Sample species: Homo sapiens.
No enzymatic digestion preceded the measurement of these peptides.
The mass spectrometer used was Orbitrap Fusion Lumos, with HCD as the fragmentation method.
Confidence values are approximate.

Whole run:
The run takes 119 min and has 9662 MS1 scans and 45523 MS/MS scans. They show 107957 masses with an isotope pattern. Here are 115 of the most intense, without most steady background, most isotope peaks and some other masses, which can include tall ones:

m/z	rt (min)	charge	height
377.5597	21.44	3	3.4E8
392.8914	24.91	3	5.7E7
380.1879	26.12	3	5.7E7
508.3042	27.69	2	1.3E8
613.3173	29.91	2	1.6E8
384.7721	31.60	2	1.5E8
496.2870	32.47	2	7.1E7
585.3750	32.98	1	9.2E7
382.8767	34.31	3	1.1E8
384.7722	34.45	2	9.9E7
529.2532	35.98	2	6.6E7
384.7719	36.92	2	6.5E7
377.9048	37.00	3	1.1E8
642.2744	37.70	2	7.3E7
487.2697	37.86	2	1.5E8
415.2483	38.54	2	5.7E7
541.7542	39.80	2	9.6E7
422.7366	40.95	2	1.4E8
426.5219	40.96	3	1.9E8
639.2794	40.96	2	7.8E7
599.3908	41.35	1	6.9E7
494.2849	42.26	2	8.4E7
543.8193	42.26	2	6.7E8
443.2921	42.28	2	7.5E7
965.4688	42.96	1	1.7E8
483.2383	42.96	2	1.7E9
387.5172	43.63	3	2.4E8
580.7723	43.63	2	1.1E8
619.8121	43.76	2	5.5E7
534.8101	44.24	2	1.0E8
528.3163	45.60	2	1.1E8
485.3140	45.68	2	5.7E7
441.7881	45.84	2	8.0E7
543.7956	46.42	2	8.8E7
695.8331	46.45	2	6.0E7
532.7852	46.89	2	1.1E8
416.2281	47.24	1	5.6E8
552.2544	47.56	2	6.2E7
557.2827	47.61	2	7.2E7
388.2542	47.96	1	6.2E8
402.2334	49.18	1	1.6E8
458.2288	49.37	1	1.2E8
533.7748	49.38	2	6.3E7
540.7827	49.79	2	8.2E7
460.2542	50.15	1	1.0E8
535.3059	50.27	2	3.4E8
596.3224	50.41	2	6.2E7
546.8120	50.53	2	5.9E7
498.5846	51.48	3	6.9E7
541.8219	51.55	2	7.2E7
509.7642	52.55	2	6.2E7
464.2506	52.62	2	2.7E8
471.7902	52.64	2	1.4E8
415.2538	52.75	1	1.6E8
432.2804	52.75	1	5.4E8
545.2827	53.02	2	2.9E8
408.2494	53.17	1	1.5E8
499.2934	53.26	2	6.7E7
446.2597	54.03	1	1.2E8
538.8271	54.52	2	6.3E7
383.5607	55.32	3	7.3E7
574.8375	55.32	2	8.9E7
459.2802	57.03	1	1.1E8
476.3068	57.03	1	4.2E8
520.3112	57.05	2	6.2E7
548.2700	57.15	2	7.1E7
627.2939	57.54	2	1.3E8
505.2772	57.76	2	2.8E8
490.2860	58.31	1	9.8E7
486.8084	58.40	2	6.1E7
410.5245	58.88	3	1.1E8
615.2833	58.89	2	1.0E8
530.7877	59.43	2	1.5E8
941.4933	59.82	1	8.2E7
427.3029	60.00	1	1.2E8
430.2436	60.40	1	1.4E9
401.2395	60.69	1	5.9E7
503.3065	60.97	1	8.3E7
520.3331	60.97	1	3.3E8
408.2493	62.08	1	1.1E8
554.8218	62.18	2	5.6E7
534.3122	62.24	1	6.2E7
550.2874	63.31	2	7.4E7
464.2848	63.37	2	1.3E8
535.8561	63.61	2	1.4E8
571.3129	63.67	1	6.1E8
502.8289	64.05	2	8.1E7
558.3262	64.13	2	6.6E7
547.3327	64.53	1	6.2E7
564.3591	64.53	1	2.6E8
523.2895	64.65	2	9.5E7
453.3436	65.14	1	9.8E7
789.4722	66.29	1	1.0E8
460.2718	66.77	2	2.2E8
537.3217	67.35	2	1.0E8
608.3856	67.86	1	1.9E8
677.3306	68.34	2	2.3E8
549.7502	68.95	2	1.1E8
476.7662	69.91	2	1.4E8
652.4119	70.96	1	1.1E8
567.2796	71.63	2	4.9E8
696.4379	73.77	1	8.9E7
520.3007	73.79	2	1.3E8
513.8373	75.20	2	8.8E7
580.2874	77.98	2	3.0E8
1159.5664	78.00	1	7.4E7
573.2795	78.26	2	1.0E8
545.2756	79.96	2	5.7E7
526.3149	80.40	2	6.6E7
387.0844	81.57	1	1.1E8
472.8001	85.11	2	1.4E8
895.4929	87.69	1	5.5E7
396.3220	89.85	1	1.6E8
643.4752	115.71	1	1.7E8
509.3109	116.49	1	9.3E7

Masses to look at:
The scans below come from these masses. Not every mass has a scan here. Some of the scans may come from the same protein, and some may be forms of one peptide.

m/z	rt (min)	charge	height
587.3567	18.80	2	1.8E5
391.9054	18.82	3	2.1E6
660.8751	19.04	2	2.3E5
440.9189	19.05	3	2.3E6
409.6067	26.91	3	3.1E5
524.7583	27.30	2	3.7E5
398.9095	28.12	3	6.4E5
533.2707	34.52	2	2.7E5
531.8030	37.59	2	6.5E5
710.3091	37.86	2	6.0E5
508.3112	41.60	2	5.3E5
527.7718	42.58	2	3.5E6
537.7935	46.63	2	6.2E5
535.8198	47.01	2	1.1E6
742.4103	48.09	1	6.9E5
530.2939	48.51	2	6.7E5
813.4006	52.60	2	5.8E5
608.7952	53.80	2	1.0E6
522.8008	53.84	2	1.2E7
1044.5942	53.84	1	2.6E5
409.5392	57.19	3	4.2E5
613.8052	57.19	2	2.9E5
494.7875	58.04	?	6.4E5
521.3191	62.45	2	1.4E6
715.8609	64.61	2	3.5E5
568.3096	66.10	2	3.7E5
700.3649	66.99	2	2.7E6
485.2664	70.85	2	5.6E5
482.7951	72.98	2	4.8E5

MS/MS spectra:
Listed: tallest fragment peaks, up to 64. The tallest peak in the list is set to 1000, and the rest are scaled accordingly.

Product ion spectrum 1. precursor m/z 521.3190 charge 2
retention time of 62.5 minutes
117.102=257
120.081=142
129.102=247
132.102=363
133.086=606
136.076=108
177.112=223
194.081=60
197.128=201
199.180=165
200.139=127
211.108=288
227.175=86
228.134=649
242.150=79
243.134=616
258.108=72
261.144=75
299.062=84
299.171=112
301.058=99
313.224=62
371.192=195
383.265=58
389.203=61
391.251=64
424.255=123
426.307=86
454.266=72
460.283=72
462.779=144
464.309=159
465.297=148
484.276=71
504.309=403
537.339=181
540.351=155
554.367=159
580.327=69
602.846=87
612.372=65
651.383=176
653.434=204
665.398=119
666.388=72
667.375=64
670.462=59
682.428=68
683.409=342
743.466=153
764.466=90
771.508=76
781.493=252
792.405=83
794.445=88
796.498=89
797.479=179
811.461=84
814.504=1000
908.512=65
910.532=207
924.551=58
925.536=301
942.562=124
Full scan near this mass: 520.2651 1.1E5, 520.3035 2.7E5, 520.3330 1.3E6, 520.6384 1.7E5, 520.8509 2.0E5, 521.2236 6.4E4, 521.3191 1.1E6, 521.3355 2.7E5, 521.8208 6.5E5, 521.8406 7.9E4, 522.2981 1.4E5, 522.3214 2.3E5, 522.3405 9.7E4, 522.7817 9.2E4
Leading candidate: VQAKLLQEI, probability 99%
Source protein: Protein virilizer homolog (VIRMA, Q69YN4)
Peak annotations: 132.102 -> y1, 261.144 -> y2, 389.203 -> y3, 743.466 -> y6, 814.504 -> y7, 942.562 -> y8, 228.134 -> b2, 299.171 -> b3, 540.351 -> b5, 653.434 -> b6, 781.493 -> b7, 391.251 -> b7^2, 910.532 -> b8, 243.134 -> y2-H2O, 371.192 -> y3-H2O, 484.276 -> y4-H2O, 796.498 -> y7-H2O, 797.479 -> y7-NH3, 924.551 -> y8-H2O, 925.536 -> y8-NH3, 462.779 -> y8-H2O^2, 211.108 -> b2-NH3, 764.466 -> b7-NH3, 200.139 -> a2, 199.180 -> internal LL-CO, 227.175 -> internal LL, 242.150 -> internal LQ, 258.108 -> internal QE, 313.224 -> internal AKL, 426.307 -> internal AKLL

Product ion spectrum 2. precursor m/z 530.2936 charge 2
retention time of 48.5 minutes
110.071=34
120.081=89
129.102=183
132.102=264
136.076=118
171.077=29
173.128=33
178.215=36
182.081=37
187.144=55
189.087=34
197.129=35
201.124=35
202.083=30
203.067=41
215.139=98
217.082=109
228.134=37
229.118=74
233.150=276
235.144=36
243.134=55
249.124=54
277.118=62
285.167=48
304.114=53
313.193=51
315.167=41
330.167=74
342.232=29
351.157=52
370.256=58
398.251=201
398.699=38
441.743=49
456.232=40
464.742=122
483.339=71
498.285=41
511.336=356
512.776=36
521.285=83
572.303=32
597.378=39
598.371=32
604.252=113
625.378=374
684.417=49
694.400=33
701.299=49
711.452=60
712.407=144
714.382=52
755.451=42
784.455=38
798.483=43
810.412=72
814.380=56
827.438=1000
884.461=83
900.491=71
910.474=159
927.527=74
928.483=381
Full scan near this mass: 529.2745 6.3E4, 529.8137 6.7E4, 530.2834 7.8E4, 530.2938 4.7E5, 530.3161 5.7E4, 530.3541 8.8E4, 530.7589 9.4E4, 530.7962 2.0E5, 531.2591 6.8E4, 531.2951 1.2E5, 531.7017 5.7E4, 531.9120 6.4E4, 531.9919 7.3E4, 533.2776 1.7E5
Leading candidate: RQILNSDTI, probability 99%
Source protein: Protein virilizer homolog (VIRMA, Q69YN4)
Peak annotations: 132.102 -> y1, 233.150 -> y2, 285.167 -> b2, 398.251 -> b3, 511.336 -> b4, 625.378 -> b5, 313.193 -> b5^2, 712.407 -> b6, 827.438 -> b7, 928.483 -> b8, 464.742 -> b8^2, 215.139 -> y2-H2O, 330.167 -> y3-H2O, 694.400 -> b6-H2O, 810.412 -> b7-NH3, 910.474 -> b8-H2O, 456.232 -> b8-NH3^2, 370.256 -> a3, 483.339 -> a4, 597.378 -> a5, 684.417 -> a6, 900.491 -> a8, 521.285 -> precursor-H2O^2, 189.087 -> internal DT-CO, 202.083 -> internal NS, 203.067 -> internal SD, 217.082 -> internal DT, 228.134 -> internal LN, 304.114 -> internal SDT, 315.167 -> internal LNS
Likely interfering peptide: KRAEIISEI [z=2] - 598.371 -> b5, 711.452 -> b6, 798.483 -> b7, 927.527 -> b8

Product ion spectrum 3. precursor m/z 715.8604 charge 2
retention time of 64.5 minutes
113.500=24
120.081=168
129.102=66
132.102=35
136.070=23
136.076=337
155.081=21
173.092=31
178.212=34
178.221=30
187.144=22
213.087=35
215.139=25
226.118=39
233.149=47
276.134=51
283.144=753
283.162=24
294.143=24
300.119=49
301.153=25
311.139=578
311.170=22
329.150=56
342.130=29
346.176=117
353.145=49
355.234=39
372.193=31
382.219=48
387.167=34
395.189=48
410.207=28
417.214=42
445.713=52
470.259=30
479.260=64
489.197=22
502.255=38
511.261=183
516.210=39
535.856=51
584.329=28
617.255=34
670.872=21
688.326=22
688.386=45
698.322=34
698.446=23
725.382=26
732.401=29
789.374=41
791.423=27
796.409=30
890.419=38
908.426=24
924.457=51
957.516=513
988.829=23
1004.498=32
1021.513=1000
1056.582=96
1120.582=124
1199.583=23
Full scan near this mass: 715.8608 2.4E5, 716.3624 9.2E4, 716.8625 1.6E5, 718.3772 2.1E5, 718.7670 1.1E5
Leading candidate: FYVPQRPYM[Oxidation]TL, probability 99%
Source protein: ATP-binding cassette sub-family D member 3 (ABCD3, P28288)
Peak annotations: 132.102 -> y1, 233.149 -> y2, 796.409 -> y6, 924.457 -> y7, 1021.513 -> y8, 511.261 -> y8^2, 1120.582 -> y9, 311.139 -> b2, 410.207 -> b3, 791.423 -> b6, 215.139 -> y2-H2O, 732.401 -> y6-CH4SO, 957.516 -> y8-CH4SO, 479.260 -> y8-CH4SO^2, 502.255 -> y8-H2O^2, 1056.582 -> y9-CH4SO, 283.144 -> a2, 226.118 -> internal PQ, 382.219 -> internal PQR, 789.374 -> internal PQRPYM[Oxidation], 120.081 -> F immonium, 136.076 -> Y immonium

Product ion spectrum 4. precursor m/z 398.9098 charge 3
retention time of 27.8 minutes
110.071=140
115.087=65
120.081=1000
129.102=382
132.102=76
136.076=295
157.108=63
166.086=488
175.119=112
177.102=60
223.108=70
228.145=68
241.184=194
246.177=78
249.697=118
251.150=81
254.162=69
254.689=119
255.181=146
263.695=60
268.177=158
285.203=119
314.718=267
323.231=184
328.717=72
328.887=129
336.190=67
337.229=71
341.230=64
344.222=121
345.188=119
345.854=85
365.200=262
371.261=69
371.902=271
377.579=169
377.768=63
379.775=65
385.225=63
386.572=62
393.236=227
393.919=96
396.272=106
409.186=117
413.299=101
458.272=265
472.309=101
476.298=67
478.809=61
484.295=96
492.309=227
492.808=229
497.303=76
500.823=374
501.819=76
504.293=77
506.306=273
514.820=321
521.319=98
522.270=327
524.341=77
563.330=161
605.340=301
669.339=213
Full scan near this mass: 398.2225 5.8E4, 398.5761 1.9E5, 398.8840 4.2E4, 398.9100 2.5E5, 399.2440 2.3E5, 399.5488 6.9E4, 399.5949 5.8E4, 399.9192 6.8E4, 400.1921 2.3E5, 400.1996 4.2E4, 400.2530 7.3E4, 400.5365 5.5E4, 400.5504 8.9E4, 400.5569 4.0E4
Leading candidate: KRKLFIRSM[Oxidation], probability 99%
Source protein: Caspase-1 (CASP1, P29466)
Peak annotations: 409.186 -> y3, 522.270 -> y4, 669.339 -> y5, 285.203 -> b2, 413.299 -> b3, 263.695 -> b4^2, 337.229 -> b5^2, 345.188 -> y3-CH4SO, 458.272 -> y4-CH4SO, 605.340 -> y5-CH4SO, 268.177 -> b2-NH3, 396.272 -> b3-NH3, 254.689 -> b4-H2O^2, 255.181 -> b4-NH3^2, 328.717 -> b5-NH3^2, 377.579 -> precursor-CH4SO^3, 393.236 -> precursor-NH3^3, 504.293 -> internal FIRS, 120.081 -> F immonium

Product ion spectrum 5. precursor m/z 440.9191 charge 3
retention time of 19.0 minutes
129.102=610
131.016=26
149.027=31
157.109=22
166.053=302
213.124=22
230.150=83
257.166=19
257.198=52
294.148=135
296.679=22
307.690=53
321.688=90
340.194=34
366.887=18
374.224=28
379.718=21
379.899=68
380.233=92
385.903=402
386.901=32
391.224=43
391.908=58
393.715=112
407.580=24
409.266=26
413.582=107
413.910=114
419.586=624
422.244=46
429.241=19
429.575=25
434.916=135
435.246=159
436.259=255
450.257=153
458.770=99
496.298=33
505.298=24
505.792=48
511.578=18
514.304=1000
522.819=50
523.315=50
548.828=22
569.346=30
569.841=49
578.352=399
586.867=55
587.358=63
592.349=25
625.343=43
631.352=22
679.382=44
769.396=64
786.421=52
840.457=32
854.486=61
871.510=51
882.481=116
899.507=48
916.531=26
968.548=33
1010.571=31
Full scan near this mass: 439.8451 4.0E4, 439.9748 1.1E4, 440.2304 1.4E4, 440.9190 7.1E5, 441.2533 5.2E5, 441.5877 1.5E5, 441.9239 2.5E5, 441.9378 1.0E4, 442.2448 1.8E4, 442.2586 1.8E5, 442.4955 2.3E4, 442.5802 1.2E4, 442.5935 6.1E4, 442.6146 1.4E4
Leading candidate: RRISESGIKKM[Oxidation], probability 99%
Source protein: Exocyst complex component 4 (EXOC4, Q96A65)
Peak annotations: 166.053 -> y1, 294.148 -> y2, 422.244 -> y3, 592.349 -> y5, 296.679 -> y5^2, 679.382 -> y6, 340.194 -> y6^2, 157.109 -> b2^2, 257.166 -> b4^2, 321.688 -> b5^2, 786.421 -> b7, 393.715 -> b7^2, 899.507 -> b8, 450.257 -> b8^2, 514.304 -> b9^2, 578.352 -> b10^2, 230.150 -> y2-CH4SO, 409.266 -> b3-NH3, 496.298 -> b4-NH3, 625.343 -> b5-NH3, 769.396 -> b7-NH3, 882.481 -> b8-NH3, 1010.571 -> b9-NH3, 505.298 -> b9-H2O^2, 505.792 -> b9-NH3^2, 569.346 -> b10-H2O^2, 569.841 -> b10-NH3^2, 871.510 -> a8, 419.586 -> precursor-CH4SO^3, 434.916 -> precursor-H2O^3, 435.246 -> precursor-NH3^3, 257.198 -> internal KK

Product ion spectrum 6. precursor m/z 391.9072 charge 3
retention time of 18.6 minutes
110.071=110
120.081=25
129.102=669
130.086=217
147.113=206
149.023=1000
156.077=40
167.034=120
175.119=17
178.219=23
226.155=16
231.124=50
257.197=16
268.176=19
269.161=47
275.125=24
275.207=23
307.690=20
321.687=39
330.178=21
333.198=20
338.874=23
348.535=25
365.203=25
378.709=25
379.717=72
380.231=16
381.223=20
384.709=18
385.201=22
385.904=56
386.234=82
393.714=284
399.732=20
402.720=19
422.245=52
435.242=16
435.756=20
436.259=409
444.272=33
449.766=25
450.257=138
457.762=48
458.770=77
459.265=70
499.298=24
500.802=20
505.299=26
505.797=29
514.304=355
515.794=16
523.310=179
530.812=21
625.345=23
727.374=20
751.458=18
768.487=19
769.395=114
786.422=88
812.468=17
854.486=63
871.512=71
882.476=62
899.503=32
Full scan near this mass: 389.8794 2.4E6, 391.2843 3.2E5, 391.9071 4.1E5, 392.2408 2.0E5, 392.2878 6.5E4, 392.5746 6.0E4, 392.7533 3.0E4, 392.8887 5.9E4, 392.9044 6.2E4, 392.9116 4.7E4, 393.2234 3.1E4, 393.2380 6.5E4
Relative to scan 5, the neutral mass is about 147.04 Da lighter. Recurring here: that scan's b5^2, b7, b7^2, b8, b8^2 and b9^2. Shifted by that mass: scan 5's y2 to 147.113 (y1 here), y3 to 275.207 (y2 here).
Leading candidate: RRISESGIKK, probability 95%
Source protein: Exocyst complex component 4 (EXOC4, Q96A65)
Peak annotations: 147.113 -> y1, 275.207 -> y2, 321.687 -> b5^2, 365.203 -> b6^2, 786.422 -> b7, 393.714 -> b7^2, 899.503 -> b8, 450.257 -> b8^2, 514.304 -> b9^2, 129.102 -> y1-H2O, 130.086 -> y1-NH3, 257.197 -> y2-H2O, 625.345 -> b5-NH3, 769.395 -> b7-NH3, 384.709 -> b7-H2O^2, 385.201 -> b7-NH3^2, 882.476 -> b8-NH3, 505.299 -> b9-H2O^2, 871.512 -> a8, 385.904 -> precursor-H2O^3, 386.234 -> precursor-NH3^3, 505.797 -> b9-H2O^2 isotope

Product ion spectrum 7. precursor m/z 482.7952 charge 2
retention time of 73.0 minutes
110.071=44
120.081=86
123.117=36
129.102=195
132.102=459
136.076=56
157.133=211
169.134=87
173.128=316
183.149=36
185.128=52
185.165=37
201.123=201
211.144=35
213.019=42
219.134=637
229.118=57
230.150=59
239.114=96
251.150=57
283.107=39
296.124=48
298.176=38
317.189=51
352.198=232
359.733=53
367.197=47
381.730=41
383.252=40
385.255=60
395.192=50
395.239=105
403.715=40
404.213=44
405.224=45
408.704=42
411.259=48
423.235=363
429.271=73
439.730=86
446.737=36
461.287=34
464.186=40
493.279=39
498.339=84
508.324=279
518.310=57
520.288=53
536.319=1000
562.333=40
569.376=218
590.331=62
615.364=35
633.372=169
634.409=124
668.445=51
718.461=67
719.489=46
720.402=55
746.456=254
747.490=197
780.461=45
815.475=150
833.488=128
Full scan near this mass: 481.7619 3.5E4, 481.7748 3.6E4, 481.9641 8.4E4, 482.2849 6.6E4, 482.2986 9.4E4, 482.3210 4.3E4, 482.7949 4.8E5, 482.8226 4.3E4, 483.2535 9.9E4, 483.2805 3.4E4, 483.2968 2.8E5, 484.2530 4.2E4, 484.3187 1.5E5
Leading candidate: AITHLPLSI, probability 99%
Source protein: Carboxypeptidase N subunit 2 (CPN2, P22792)
Peak annotations: 132.102 -> y1, 219.134 -> y2, 429.271 -> y4, 780.461 -> y7, 185.128 -> b2, 423.235 -> b4, 536.319 -> b5, 633.372 -> b6, 317.189 -> b6^2, 746.456 -> b7, 833.488 -> b8, 201.123 -> y2-H2O, 411.259 -> y4-H2O, 381.730 -> y7-H2O^2, 405.224 -> b4-H2O, 518.310 -> b5-H2O, 615.364 -> b6-H2O, 815.475 -> b8-H2O, 157.133 -> a2, 395.239 -> a4, 508.324 -> a5, 718.461 -> a7, 183.149 -> internal LP-CO, 211.144 -> internal LP, 239.114 -> internal TH, 251.150 -> internal HL, 298.176 -> internal PLS, 352.198 -> internal ITH, 461.287 -> internal HLPL, 110.071 -> H immonium

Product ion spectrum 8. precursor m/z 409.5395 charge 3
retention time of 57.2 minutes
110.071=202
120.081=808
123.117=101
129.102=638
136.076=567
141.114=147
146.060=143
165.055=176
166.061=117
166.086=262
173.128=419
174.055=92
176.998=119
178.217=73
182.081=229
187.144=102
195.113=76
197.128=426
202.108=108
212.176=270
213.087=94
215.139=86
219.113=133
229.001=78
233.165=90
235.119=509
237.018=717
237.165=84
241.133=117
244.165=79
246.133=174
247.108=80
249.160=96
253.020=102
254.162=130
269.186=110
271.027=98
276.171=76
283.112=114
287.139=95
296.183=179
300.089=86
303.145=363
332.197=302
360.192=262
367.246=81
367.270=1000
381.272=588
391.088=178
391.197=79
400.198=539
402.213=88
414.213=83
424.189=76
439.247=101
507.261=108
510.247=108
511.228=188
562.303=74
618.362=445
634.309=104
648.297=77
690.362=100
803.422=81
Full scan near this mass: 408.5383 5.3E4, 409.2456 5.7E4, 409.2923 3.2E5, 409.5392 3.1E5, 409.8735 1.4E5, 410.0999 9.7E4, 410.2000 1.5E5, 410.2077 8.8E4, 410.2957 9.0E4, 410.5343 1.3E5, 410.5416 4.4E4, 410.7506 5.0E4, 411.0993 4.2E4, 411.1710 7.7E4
Leading candidate: M[Oxidation]YIFKQPHF, probability 99%
Source protein: Phytanoyl-CoA dioxygenase domain-containing protein 1 (PHYHD1, Q5SRE7)
Peak annotations: 166.086 -> y1, 303.145 -> y2, 400.198 -> y3, 803.422 -> y6, 402.213 -> y6^2, 424.189 -> b3, 414.213 -> b6^2, 510.247 -> y4-H2O, 511.228 -> y4-NH3, 247.108 -> b2-CH4SO, 360.192 -> b3-CH4SO, 507.261 -> b4-CH4SO, 283.112 -> a2, 110.071 -> H immonium, 120.081 -> F immonium, 136.076 -> Y immonium

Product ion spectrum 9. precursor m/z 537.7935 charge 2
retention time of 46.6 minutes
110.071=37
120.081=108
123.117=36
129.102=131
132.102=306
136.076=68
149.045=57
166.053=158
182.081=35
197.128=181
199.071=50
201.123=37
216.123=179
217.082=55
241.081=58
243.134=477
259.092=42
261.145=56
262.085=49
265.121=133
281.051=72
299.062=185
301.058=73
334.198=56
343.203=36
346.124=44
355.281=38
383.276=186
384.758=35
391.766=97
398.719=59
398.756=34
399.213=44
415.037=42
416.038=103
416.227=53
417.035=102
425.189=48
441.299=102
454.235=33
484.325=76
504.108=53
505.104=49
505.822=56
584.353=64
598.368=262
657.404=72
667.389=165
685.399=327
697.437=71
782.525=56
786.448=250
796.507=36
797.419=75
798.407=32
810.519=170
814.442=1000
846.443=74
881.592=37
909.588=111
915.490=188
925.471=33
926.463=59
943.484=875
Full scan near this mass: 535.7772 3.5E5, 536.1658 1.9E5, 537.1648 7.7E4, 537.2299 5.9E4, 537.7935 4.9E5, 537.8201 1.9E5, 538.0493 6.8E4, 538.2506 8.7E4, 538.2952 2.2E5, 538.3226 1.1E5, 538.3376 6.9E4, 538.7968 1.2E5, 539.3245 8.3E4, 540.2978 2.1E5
Leading candidate: RLITNSEEI, probability 99%
Source protein: ATP-binding cassette sub-family D member 3 (ABCD3, P28288)
Peak annotations: 132.102 -> y1, 261.145 -> y2, 383.276 -> b3, 484.325 -> b4, 598.368 -> b5, 685.399 -> b6, 343.203 -> b6^2, 814.442 -> b7, 943.484 -> b8, 243.134 -> y2-H2O, 667.389 -> b6-H2O, 334.198 -> b6-H2O^2, 797.419 -> b7-NH3, 398.719 -> b7-H2O^2, 399.213 -> b7-NH3^2, 925.471 -> b8-H2O, 926.463 -> b8-NH3, 355.281 -> a3, 657.404 -> a6, 786.448 -> a7, 915.490 -> a8, 199.071 -> internal SE-H2O, 217.082 -> internal SE, 241.081 -> internal EE-H2O, 259.092 -> internal EE, 346.124 -> internal SEE

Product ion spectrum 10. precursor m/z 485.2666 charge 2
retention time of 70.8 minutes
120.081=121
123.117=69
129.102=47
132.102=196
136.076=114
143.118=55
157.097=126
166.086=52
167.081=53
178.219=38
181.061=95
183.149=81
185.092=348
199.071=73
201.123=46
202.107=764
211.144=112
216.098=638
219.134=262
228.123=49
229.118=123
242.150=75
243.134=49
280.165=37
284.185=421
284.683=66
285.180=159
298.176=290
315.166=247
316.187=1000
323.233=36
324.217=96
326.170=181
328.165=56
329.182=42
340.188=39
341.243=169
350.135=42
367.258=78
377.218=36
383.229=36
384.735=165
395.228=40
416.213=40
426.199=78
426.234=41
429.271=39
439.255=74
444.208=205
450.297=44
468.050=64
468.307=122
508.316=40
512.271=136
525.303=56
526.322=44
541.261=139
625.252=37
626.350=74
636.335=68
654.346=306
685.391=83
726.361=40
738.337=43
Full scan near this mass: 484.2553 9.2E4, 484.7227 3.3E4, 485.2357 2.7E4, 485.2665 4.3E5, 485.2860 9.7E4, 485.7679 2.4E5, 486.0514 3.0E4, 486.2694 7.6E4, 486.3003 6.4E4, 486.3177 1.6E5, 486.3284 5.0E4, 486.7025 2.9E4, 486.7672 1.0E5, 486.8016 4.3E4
Leading candidate: SQVEPLPSL, probability 99%
Source protein: Germinal-center associated nuclear protein (MCM3AP, O60318)
Peak annotations: 132.102 -> y1, 219.134 -> y2, 316.187 -> y3, 429.271 -> y4, 526.322 -> y5, 216.098 -> b2, 315.166 -> b3, 444.208 -> b4, 541.261 -> b5, 654.346 -> b6, 201.123 -> y2-H2O, 298.176 -> y3-H2O, 508.316 -> y5-H2O, 199.071 -> b2-NH3, 426.199 -> b4-H2O, 636.335 -> b6-H2O, 416.213 -> a4, 626.350 -> a6, 157.097 -> internal PS-CO, 167.081 -> internal PS-H2O, 183.149 -> internal PL-CO, 185.092 -> internal PS, 211.144 -> internal PL, 229.118 -> internal VE, 326.170 -> internal VEP, 340.188 -> internal EPL, 395.228 -> internal PLPS, 439.255 -> internal VEPL

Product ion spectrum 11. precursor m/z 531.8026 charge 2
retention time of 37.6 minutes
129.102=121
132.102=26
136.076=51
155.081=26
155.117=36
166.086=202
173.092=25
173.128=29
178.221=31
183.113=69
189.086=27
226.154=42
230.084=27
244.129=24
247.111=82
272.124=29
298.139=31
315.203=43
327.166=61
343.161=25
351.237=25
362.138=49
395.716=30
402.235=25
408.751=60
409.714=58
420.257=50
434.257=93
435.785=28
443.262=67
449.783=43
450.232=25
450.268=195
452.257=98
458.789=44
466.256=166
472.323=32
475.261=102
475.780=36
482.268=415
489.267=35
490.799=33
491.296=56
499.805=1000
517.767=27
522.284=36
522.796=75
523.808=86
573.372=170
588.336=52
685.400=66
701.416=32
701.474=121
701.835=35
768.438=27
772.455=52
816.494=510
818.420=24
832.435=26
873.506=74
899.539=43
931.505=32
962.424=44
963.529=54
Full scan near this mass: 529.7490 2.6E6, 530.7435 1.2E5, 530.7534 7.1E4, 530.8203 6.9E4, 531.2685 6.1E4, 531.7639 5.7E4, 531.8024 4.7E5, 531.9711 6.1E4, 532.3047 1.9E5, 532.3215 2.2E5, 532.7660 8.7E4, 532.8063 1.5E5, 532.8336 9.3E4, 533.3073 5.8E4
Leading candidate: VM[Oxidation]DKTRALI, probability 99%
Source protein: Caspase-1 (CASP1, P29466) (or a close relative)
Peak annotations: 132.102 -> y1, 472.323 -> y4, 573.372 -> y5, 701.474 -> y6, 351.237 -> y6^2, 816.494 -> y7, 408.751 -> y7^2, 963.529 -> y8, 482.268 -> y8^2, 247.111 -> b2, 362.138 -> b3, 818.420 -> b7, 409.714 -> b7^2, 931.505 -> b8, 466.256 -> b8^2, 450.268 -> y8-CH4SO^2, 183.113 -> b2-CH4SO, 298.139 -> b3-CH4SO, 499.805 -> precursor-CH4SO^2, 522.796 -> precursor-H2O^2

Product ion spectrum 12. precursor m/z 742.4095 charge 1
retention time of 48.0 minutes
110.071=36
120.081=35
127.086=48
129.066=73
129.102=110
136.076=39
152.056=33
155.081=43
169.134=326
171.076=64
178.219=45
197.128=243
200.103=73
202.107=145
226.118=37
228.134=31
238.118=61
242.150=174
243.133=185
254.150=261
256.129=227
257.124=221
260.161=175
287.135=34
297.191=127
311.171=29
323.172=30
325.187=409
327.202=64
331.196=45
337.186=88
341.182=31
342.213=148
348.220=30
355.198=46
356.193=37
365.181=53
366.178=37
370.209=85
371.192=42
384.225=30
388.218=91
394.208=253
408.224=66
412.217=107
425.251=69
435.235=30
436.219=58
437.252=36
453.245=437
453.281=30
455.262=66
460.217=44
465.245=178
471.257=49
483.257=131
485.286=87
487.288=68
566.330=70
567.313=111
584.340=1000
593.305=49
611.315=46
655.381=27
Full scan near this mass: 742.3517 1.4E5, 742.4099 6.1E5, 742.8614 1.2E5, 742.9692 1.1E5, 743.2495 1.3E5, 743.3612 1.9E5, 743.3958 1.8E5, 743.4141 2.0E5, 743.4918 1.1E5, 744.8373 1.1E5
Leading candidate: SAPVGAQL, probability 99%
Source protein: Macrophage-stimulating protein receptor (MST1R, Q04912)
Peak annotations: 260.161 -> y2, 331.196 -> y3, 388.218 -> y4, 487.288 -> y5, 584.340 -> y6, 655.381 -> y7, 256.129 -> b3, 355.198 -> b4, 412.217 -> b5, 483.257 -> b6, 611.315 -> b7, 242.150 -> y2-H2O, 370.209 -> y4-H2O, 371.192 -> y4-NH3, 567.313 -> y6-NH3, 337.186 -> b4-H2O, 394.208 -> b5-H2O, 465.245 -> b6-H2O, 593.305 -> b7-H2O, 228.134 -> a3, 327.202 -> a4, 384.225 -> a5, 455.262 -> a6, 254.150 -> internal PVG, 257.124 -> internal GAQ, 325.187 -> internal APVG, 356.193 -> internal VGAQ, 453.245 -> internal PVGAQ

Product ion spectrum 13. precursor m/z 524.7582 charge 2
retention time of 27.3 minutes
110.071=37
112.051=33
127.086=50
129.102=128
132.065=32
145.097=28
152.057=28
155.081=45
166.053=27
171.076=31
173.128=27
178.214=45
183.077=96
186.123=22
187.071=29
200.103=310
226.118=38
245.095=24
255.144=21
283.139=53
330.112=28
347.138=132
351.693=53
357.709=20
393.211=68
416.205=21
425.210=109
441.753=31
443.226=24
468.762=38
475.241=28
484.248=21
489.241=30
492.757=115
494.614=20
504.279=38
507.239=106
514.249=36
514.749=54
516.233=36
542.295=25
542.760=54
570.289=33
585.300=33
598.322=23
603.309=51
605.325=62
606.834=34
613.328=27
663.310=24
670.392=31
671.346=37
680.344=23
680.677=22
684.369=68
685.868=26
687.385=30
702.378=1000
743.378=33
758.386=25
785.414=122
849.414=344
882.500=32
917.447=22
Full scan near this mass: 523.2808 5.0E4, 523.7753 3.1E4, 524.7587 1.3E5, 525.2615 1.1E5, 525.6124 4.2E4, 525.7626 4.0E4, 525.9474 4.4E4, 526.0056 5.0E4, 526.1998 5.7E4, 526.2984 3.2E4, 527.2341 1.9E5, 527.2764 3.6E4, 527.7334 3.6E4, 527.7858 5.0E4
Leading candidate: AQM[Oxidation]PTTERV, probability 99%
Source protein: Caspase-1 (CASP1, P29466)
Peak annotations: 504.279 -> y4, 605.325 -> y5, 702.378 -> y6, 351.693 -> y6^2, 849.414 -> y7, 425.210 -> y7^2, 489.241 -> y8^2, 200.103 -> b2, 347.138 -> b3, 684.369 -> y6-H2O, 785.414 -> y7-CH4SO, 393.211 -> y7-CH4SO^2, 416.205 -> y7-H2O^2, 183.077 -> b2-NH3, 283.139 -> b3-CH4SO, 330.112 -> b3-NH3, 492.757 -> precursor-CH4SO^2, 245.095 -> internal M[Oxidation]P, 585.300 -> internal PTTER

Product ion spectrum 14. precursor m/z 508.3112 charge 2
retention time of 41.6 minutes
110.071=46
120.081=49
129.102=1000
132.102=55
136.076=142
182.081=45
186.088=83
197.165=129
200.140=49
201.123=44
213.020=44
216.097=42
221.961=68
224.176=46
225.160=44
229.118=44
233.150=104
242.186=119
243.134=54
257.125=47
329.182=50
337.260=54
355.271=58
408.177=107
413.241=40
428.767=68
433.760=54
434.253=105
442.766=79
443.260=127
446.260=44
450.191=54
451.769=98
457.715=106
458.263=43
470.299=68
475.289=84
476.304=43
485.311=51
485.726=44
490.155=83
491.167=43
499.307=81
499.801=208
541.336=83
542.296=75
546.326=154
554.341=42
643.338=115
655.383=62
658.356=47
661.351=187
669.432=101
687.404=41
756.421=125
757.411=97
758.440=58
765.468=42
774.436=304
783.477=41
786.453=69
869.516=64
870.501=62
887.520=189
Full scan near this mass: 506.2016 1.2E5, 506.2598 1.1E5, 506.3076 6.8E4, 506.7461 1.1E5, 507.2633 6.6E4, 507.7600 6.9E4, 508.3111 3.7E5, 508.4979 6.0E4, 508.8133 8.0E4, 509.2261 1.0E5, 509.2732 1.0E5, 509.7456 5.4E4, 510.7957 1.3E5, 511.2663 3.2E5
Leading candidate: KLLDAKNTI, probability 99%
Source protein: Tight junction-associated protein 1 (TJAP1, Q5JTD0)
Peak annotations: 132.102 -> y1, 233.150 -> y2, 475.289 -> y4, 546.326 -> y5, 661.351 -> y6, 774.436 -> y7, 887.520 -> y8, 242.186 -> b2, 355.271 -> b3, 470.299 -> b4, 541.336 -> b5, 669.432 -> b6, 783.477 -> b7, 442.766 -> b8^2, 329.182 -> y3-H2O, 458.263 -> y4-NH3, 643.338 -> y6-H2O, 756.421 -> y7-H2O, 757.411 -> y7-NH3, 869.516 -> y8-H2O, 870.501 -> y8-NH3, 224.176 -> b2-H2O, 225.160 -> b2-NH3, 337.260 -> b3-H2O, 765.468 -> b7-H2O, 433.760 -> b8-H2O^2, 434.253 -> b8-NH3^2, 499.307 -> precursor-H2O^2, 499.801 -> precursor-NH3^2, 200.140 -> internal AK, 201.123 -> internal LD-CO, 216.097 -> internal NT, 229.118 -> internal LD, 413.241 -> internal LLDA

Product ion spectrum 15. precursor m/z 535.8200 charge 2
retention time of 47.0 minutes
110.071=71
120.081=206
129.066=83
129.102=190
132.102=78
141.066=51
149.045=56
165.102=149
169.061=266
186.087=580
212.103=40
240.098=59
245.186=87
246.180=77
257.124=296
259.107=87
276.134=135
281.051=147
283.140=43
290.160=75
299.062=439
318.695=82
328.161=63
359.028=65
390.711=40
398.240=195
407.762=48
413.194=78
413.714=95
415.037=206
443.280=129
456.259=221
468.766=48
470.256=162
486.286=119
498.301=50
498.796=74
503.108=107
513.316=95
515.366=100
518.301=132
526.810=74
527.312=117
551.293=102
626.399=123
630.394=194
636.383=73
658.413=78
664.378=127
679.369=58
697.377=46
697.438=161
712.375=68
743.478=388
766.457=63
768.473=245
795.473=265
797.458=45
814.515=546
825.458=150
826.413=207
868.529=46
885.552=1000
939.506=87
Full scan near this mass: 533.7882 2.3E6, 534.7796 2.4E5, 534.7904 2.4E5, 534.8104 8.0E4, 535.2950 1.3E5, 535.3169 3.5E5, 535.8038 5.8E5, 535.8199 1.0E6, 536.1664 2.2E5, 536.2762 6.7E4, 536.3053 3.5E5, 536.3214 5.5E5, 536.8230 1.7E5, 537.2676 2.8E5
Leading candidate: GQAALDRLKV, probability 99%
Source protein: Large ribosomal subunit protein uL13 (RPL13A, P40429)
Peak annotations: 246.180 -> y2, 515.366 -> y4, 630.394 -> y5, 743.478 -> y6, 814.515 -> y7, 407.762 -> y7^2, 885.552 -> y8, 443.280 -> y8^2, 186.087 -> b2, 257.124 -> b3, 328.161 -> b4, 712.375 -> b7, 825.458 -> b8, 868.529 -> y8-NH3, 498.301 -> y9-H2O^2, 498.796 -> y9-NH3^2, 169.061 -> b2-NH3, 240.098 -> b3-NH3, 468.766 -> b9-NH3^2, 797.458 -> a8, 526.810 -> precursor-H2O^2, 527.312 -> precursor-NH3^2, 456.259 -> internal ALDR, 513.316 -> internal DRLK

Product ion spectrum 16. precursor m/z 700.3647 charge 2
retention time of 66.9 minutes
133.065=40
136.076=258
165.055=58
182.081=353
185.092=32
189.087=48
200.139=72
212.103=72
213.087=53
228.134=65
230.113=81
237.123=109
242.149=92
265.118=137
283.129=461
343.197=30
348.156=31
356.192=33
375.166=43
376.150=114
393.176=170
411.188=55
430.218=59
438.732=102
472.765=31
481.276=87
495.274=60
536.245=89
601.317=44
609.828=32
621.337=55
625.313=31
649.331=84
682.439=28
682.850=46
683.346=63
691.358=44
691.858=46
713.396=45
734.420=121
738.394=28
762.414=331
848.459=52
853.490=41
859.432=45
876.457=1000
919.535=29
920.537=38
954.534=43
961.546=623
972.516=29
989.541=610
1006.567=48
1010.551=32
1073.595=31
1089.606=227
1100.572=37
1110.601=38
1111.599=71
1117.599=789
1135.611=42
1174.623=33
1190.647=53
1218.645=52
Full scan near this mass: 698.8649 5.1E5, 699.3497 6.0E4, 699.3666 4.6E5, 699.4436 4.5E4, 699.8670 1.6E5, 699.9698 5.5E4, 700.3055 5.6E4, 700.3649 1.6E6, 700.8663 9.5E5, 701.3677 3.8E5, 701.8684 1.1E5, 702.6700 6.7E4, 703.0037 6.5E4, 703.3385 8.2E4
Leading candidate: YTDRLLNIQTY, probability 99%
Source protein: Carboxypeptidase N subunit 2 (CPN2, P22792)
Peak annotations: 182.081 -> y1, 283.129 -> y2, 411.188 -> y3, 1135.611 -> y9, 265.118 -> b2, 536.245 -> b4, 649.331 -> b5, 762.414 -> b6, 876.457 -> b7, 438.732 -> b7^2, 989.541 -> b8, 495.274 -> b8^2, 1117.599 -> b9, 1218.645 -> b10, 609.828 -> b10^2, 393.176 -> y3-H2O, 859.432 -> b7-NH3, 430.218 -> b7-NH3^2, 972.516 -> b8-NH3, 1100.572 -> b9-NH3, 601.317 -> b10-NH3^2, 237.123 -> a2, 621.337 -> a5, 734.420 -> a6, 848.459 -> a7, 961.546 -> a8, 1089.606 -> a9, 1190.647 -> a10, 691.358 -> precursor-H2O^2, 200.139 -> internal LN-CO, 212.103 -> internal QT-H2O, 228.134 -> internal LN, 230.113 -> internal QT, 242.149 -> internal IQ, 343.197 -> internal IQT, 356.192 -> internal NIQ, 136.076 -> Y immonium, 691.858 -> precursor-H2O^2 isotope

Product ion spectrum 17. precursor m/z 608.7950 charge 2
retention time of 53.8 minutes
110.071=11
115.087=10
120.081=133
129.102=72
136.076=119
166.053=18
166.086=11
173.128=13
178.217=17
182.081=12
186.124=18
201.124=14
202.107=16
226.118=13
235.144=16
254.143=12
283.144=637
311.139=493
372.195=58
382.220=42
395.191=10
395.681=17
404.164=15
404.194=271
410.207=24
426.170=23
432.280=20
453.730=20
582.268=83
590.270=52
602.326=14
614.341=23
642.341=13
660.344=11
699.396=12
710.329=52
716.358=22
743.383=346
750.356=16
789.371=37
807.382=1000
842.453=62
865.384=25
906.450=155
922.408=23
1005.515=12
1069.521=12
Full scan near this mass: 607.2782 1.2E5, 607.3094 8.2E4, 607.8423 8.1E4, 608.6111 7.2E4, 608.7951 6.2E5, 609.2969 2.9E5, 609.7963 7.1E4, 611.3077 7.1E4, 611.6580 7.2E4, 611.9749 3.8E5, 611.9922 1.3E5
Relative to scan 3, the neutral mass is about 214.13 Da lighter. Shared peaks include that scan's b2 and b3. Shifted by that mass, divided by the ion's charge: scan 3's y6 to 582.268 (y4 here), y7 to 710.329 (y5 here), y8 to 807.382 (y6 here), y8^2 to 404.194 (y6^2 here), y9 to 906.450 (y7 here).
Leading candidate: FYVPQRPYM[Oxidation], probability 99%
Source protein: ATP-binding cassette sub-family D member 3 (ABCD3, P28288)
Peak annotations: 166.053 -> y1, 426.170 -> y3, 582.268 -> y4, 710.329 -> y5, 807.382 -> y6, 404.194 -> y6^2, 906.450 -> y7, 453.730 -> y7^2, 1069.521 -> y8, 311.139 -> b2, 410.207 -> b3, 743.383 -> y6-CH4SO, 372.195 -> y6-CH4SO^2, 395.681 -> y6-NH3^2, 842.453 -> y7-CH4SO, 1005.515 -> y8-CH4SO, 283.144 -> a2, 226.118 -> internal PQ, 382.220 -> internal PQR, 642.341 -> internal PQRPY, 120.081 -> F immonium, 136.076 -> Y immonium

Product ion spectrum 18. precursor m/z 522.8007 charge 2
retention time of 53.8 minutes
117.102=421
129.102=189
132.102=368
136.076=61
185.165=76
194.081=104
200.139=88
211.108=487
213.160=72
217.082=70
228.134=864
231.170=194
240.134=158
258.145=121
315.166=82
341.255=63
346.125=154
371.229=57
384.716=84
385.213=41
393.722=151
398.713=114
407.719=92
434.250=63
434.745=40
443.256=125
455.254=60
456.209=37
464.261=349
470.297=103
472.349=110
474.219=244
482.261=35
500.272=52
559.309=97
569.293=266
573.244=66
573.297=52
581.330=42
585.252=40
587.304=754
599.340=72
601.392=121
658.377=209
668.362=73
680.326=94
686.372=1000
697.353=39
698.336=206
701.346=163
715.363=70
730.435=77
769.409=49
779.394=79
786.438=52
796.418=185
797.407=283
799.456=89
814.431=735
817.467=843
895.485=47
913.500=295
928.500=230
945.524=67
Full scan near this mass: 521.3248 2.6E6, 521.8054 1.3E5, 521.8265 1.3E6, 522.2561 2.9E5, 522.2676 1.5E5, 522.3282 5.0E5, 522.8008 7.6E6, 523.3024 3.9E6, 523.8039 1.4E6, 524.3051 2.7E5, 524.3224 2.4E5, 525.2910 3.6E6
Leading candidate: VQSEEKLVI, probability 99%
Source protein: Exocyst complex component 4 (EXOC4, Q96A65)
Peak annotations: 132.102 -> y1, 231.170 -> y2, 472.349 -> y4, 601.392 -> y5, 730.435 -> y6, 817.467 -> y7, 945.524 -> y8, 228.134 -> b2, 315.166 -> b3, 701.346 -> b6, 814.431 -> b7, 407.719 -> b7^2, 913.500 -> b8, 213.160 -> y2-H2O, 799.456 -> y7-H2O, 928.500 -> y8-NH3, 464.261 -> y8-H2O^2, 211.108 -> b2-NH3, 796.418 -> b7-H2O, 797.407 -> b7-NH3, 398.713 -> b7-H2O^2, 895.485 -> b8-H2O, 200.139 -> a2, 786.438 -> a7, 217.082 -> internal SE, 240.134 -> internal EK-H2O, 258.145 -> internal EK, 341.255 -> internal KLV, 346.125 -> internal SEE, 371.229 -> internal EKL, 470.297 -> internal EKLV, 474.219 -> internal SEEK, 500.272 -> internal EEKL

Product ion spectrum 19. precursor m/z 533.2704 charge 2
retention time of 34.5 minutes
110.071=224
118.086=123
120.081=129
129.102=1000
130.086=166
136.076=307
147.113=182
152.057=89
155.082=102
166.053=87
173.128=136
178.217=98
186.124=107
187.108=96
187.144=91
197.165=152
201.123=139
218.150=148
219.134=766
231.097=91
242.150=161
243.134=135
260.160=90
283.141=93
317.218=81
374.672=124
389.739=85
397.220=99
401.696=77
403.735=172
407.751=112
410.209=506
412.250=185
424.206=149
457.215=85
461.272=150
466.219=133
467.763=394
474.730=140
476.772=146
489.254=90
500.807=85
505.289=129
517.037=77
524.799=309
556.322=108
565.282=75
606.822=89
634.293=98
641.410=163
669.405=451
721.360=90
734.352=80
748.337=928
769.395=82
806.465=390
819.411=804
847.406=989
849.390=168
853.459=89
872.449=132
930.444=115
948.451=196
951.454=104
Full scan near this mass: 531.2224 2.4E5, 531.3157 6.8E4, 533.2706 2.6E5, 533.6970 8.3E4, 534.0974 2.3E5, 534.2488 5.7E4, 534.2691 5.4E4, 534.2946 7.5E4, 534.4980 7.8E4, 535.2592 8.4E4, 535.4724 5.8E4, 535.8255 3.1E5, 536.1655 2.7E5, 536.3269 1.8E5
Leading candidate: YQRGENVTV, probability 98%
Source protein: Exocyst complex component 4 (EXOC4, Q96A65)
Peak annotations: 118.086 -> y1, 219.134 -> y2, 634.293 -> b5, 748.337 -> b6, 374.672 -> b6^2, 847.406 -> b7, 424.206 -> b7^2, 948.451 -> b8, 474.730 -> b8^2, 201.123 -> y2-H2O, 930.444 -> b8-H2O, 466.219 -> b8-NH3^2, 819.411 -> a7, 457.215 -> internal RGEN, 136.076 -> Y immonium
Likely interfering peptide: IRSQAIHQL [z=2] - 260.160 -> y2, 397.220 -> y3, 556.322 -> b5, 669.405 -> b6, 806.465 -> b7

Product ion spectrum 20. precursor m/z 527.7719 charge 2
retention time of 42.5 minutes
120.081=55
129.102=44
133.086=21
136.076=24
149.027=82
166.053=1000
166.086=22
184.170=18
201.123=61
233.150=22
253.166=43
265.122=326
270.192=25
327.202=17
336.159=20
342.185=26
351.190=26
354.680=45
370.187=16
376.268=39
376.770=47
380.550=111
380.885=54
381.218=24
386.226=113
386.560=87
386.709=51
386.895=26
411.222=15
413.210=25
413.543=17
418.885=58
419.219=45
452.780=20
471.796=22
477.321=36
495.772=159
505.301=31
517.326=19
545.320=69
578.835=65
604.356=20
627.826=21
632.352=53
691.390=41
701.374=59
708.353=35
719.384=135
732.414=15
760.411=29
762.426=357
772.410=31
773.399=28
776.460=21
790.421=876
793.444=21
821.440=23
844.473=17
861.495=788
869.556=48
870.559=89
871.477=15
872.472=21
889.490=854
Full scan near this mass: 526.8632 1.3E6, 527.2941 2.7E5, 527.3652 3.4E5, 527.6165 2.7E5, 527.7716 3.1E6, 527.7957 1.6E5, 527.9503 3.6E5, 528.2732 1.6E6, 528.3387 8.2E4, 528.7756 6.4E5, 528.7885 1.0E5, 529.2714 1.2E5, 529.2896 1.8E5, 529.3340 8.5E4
Leading candidate: LRFQSSAVM[Oxidation], probability 99%
Source protein: Histone H3.2 (H3C15, Q71DI3) (or a close relative)
Peak annotations: 166.053 -> y1, 265.122 -> y2, 336.159 -> y3, 270.192 -> b2, 545.320 -> b4, 632.352 -> b5, 719.384 -> b6, 790.421 -> b7, 889.490 -> b8, 201.123 -> y2-CH4SO, 253.166 -> b2-NH3, 701.374 -> b6-H2O, 351.190 -> b6-H2O^2, 772.410 -> b7-H2O, 773.399 -> b7-NH3, 386.709 -> b7-H2O^2, 871.477 -> b8-H2O, 517.326 -> a4, 604.356 -> a5, 691.390 -> a6, 762.426 -> a7, 861.495 -> a8, 495.772 -> precursor-CH4SO^2, 120.081 -> F immonium

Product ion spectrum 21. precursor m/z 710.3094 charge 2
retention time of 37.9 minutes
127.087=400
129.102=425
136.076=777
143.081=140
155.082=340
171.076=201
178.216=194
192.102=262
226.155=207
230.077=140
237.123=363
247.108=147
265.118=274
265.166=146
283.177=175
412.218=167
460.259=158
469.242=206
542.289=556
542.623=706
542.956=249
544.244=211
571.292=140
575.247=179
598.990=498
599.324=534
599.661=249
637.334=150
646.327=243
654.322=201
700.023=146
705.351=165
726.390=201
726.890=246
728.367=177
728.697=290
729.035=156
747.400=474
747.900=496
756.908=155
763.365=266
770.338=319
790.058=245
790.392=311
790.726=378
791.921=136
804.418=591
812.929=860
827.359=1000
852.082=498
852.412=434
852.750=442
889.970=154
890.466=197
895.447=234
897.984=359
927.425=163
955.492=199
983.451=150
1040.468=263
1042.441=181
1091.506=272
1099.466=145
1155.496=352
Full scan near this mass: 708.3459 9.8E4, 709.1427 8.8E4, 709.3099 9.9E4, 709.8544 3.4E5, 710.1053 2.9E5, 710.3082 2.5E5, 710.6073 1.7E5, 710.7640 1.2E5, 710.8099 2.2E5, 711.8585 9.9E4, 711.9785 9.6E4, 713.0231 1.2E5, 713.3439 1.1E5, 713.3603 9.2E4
Leading candidate: YTDGGVGPEKSM[Oxidation]Y, probability 99%
Source protein: Leukemia inhibitory factor receptor (LIFR, P42702)
Peak annotations: 544.244 -> y4, 770.338 -> y6, 827.359 -> y7, 983.451 -> y9, 1040.468 -> y10, 1155.496 -> y11, 265.118 -> b2, 1091.506 -> b11, 763.365 -> y7-CH4SO, 247.108 -> b2-H2O, 575.247 -> b6-H2O, 237.123 -> a2, 230.077 -> internal DGG, 412.218 -> internal GPEK, 136.076 -> Y immonium

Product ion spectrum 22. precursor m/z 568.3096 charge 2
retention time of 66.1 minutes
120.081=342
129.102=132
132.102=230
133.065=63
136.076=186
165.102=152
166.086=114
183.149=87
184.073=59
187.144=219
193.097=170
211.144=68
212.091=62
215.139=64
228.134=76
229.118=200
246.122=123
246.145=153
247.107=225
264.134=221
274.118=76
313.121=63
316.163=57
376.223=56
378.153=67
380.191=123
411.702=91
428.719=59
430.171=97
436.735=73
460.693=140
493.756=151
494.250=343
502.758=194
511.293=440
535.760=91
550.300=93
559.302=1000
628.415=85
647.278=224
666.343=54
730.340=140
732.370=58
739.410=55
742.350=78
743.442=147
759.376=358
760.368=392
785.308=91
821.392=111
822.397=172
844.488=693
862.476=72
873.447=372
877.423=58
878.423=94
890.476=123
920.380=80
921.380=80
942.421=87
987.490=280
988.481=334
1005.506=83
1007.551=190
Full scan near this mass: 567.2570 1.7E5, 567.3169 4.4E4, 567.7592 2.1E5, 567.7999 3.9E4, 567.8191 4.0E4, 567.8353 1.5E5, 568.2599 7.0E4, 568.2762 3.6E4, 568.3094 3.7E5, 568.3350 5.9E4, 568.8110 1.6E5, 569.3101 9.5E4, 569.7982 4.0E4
Leading candidate: QYTDRLLNI, probability 99%
Source protein: Carboxypeptidase N subunit 2 (CPN2, P22792)
Peak annotations: 132.102 -> y1, 246.145 -> y2, 628.415 -> y5, 743.442 -> y6, 844.488 -> y7, 1007.551 -> y8, 890.476 -> b7, 502.758 -> b8^2, 228.134 -> y2-H2O, 229.118 -> y2-NH3, 274.118 -> b2-H2O, 647.278 -> b5-NH3, 759.376 -> b6-H2O, 760.368 -> b6-NH3, 380.191 -> b6-H2O^2, 873.447 -> b7-NH3, 436.735 -> b7-H2O^2, 987.490 -> b8-NH3, 493.756 -> b8-H2O^2, 494.250 -> b8-NH3^2, 264.134 -> a2, 862.476 -> a7, 559.302 -> precursor-H2O^2, 136.076 -> Y immonium

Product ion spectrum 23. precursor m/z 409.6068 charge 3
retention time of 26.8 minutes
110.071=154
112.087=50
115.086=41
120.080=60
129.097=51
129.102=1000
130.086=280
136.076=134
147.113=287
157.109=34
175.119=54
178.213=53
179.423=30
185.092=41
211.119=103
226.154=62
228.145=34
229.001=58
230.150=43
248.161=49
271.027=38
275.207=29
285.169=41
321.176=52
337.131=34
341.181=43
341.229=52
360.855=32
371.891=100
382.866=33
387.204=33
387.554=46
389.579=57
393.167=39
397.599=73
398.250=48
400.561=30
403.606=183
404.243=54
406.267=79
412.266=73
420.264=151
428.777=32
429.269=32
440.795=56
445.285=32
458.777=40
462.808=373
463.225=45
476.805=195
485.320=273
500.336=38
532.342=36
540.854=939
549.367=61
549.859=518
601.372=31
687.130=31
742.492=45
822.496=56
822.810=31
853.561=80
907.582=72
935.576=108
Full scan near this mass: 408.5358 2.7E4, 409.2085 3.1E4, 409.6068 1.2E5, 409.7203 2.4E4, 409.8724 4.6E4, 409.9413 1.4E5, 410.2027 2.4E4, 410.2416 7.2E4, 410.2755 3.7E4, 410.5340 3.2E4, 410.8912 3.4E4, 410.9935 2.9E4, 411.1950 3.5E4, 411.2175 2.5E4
Leading candidate: ARIAIRGTIKK, probability 99%
Source protein: Protein-L-isoaspartate O-methyltransferase domain-containing protein 2 (PCMTD2, Q9NV79)
Peak annotations: 147.113 -> y1, 275.207 -> y2, 500.336 -> y9^2, 228.145 -> b2, 341.229 -> b3, 412.266 -> b4, 420.264 -> b8^2, 476.805 -> b9^2, 540.854 -> b10^2, 129.102 -> y1-H2O, 130.086 -> y1-NH3, 211.119 -> b2-NH3, 822.496 -> b8-NH3, 935.576 -> b9-NH3, 532.342 -> b10-NH3^2, 403.606 -> precursor-H2O^3, 398.250 -> internal AIRG, 112.087 -> R-NH3 immonium

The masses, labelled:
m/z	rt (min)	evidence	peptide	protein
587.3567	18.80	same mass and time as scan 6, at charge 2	RRISESGIKK	EXOC4
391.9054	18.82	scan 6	RRISESGIKK	EXOC4
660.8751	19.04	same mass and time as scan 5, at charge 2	RRISESGIKKM[Oxidation]	EXOC4
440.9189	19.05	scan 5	RRISESGIKKM[Oxidation]	EXOC4
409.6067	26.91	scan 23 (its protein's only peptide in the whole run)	ARIAIRGTIKK	PCMTD2 (rests on one peptide)
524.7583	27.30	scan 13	AQM[Oxidation]PTTERV	CASP1
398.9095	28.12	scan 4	KRKLFIRSM[Oxidation]	CASP1
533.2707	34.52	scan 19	YQRGENVTV	EXOC4
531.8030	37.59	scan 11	VM[Oxidation]DKTRALI	CASP1 (or a close relative)
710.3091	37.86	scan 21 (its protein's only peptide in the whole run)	YTDGGVGPEKSM[Oxidation]Y	LIFR (rests on one peptide)
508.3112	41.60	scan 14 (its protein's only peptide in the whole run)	KLLDAKNTI	TJAP1 (rests on one peptide)
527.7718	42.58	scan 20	LRFQSSAVM[Oxidation]	H3C15 (or a close relative)
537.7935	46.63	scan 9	RLITNSEEI	ABCD3
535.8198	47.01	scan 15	GQAALDRLKV	RPL13A
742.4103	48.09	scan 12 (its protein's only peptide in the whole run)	SAPVGAQL	MST1R (rests on one peptide)
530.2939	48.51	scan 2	RQILNSDTI	VIRMA
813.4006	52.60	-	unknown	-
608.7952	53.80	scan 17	FYVPQRPYM[Oxidation]	ABCD3
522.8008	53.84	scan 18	VQSEEKLVI	EXOC4
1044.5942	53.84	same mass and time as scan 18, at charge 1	VQSEEKLVI	EXOC4
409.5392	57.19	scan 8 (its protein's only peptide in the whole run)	M[Oxidation]YIFKQPHF	PHYHD1 (rests on one peptide)
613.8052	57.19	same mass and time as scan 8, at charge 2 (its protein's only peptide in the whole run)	M[Oxidation]YIFKQPHF	PHYHD1 (rests on one peptide)
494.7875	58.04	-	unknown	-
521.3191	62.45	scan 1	VQAKLLQEI	VIRMA
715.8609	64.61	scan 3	FYVPQRPYM[Oxidation]TL	ABCD3
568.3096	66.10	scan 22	QYTDRLLNI	CPN2
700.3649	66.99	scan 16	YTDRLLNIQTY	CPN2
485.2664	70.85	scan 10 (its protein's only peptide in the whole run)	SQVEPLPSL	MCM3AP (rests on one peptide)
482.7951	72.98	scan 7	AITHLPLSI	CPN2

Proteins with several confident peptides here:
- Scans 1 and 2: 2 peptides of Protein virilizer homolog (VIRMA, Q69YN4). These scans cover residues 1153-1161 and 1402-1410 of its 1812 residues.
- Scans 3, 9 and 17: 3 peptides of ATP-binding cassette sub-family D member 3 (ABCD3, P28288). These scans cover residues 271-279 and 506-516 of its 659 residues.
- Scans 4, 11 and 13: 3 peptides of Caspase-1 (CASP1, P29466). These scans cover residues 9-17, 50-58 and 384-392 of its 404 residues. 1 of the peptides could also come from a close relative.
- Scans 5, 6, 18 and 19: 4 peptides of Exocyst complex component 4 (EXOC4, Q96A65). These scans cover residues 323-331, 627-635 and 860-870 of its 974 residues.
- Scans 7, 16 and 22: 3 peptides of Carboxypeptidase N subunit 2 (CPN2, P22792). These scans cover residues 252-260 and 412-423 of its 545 residues.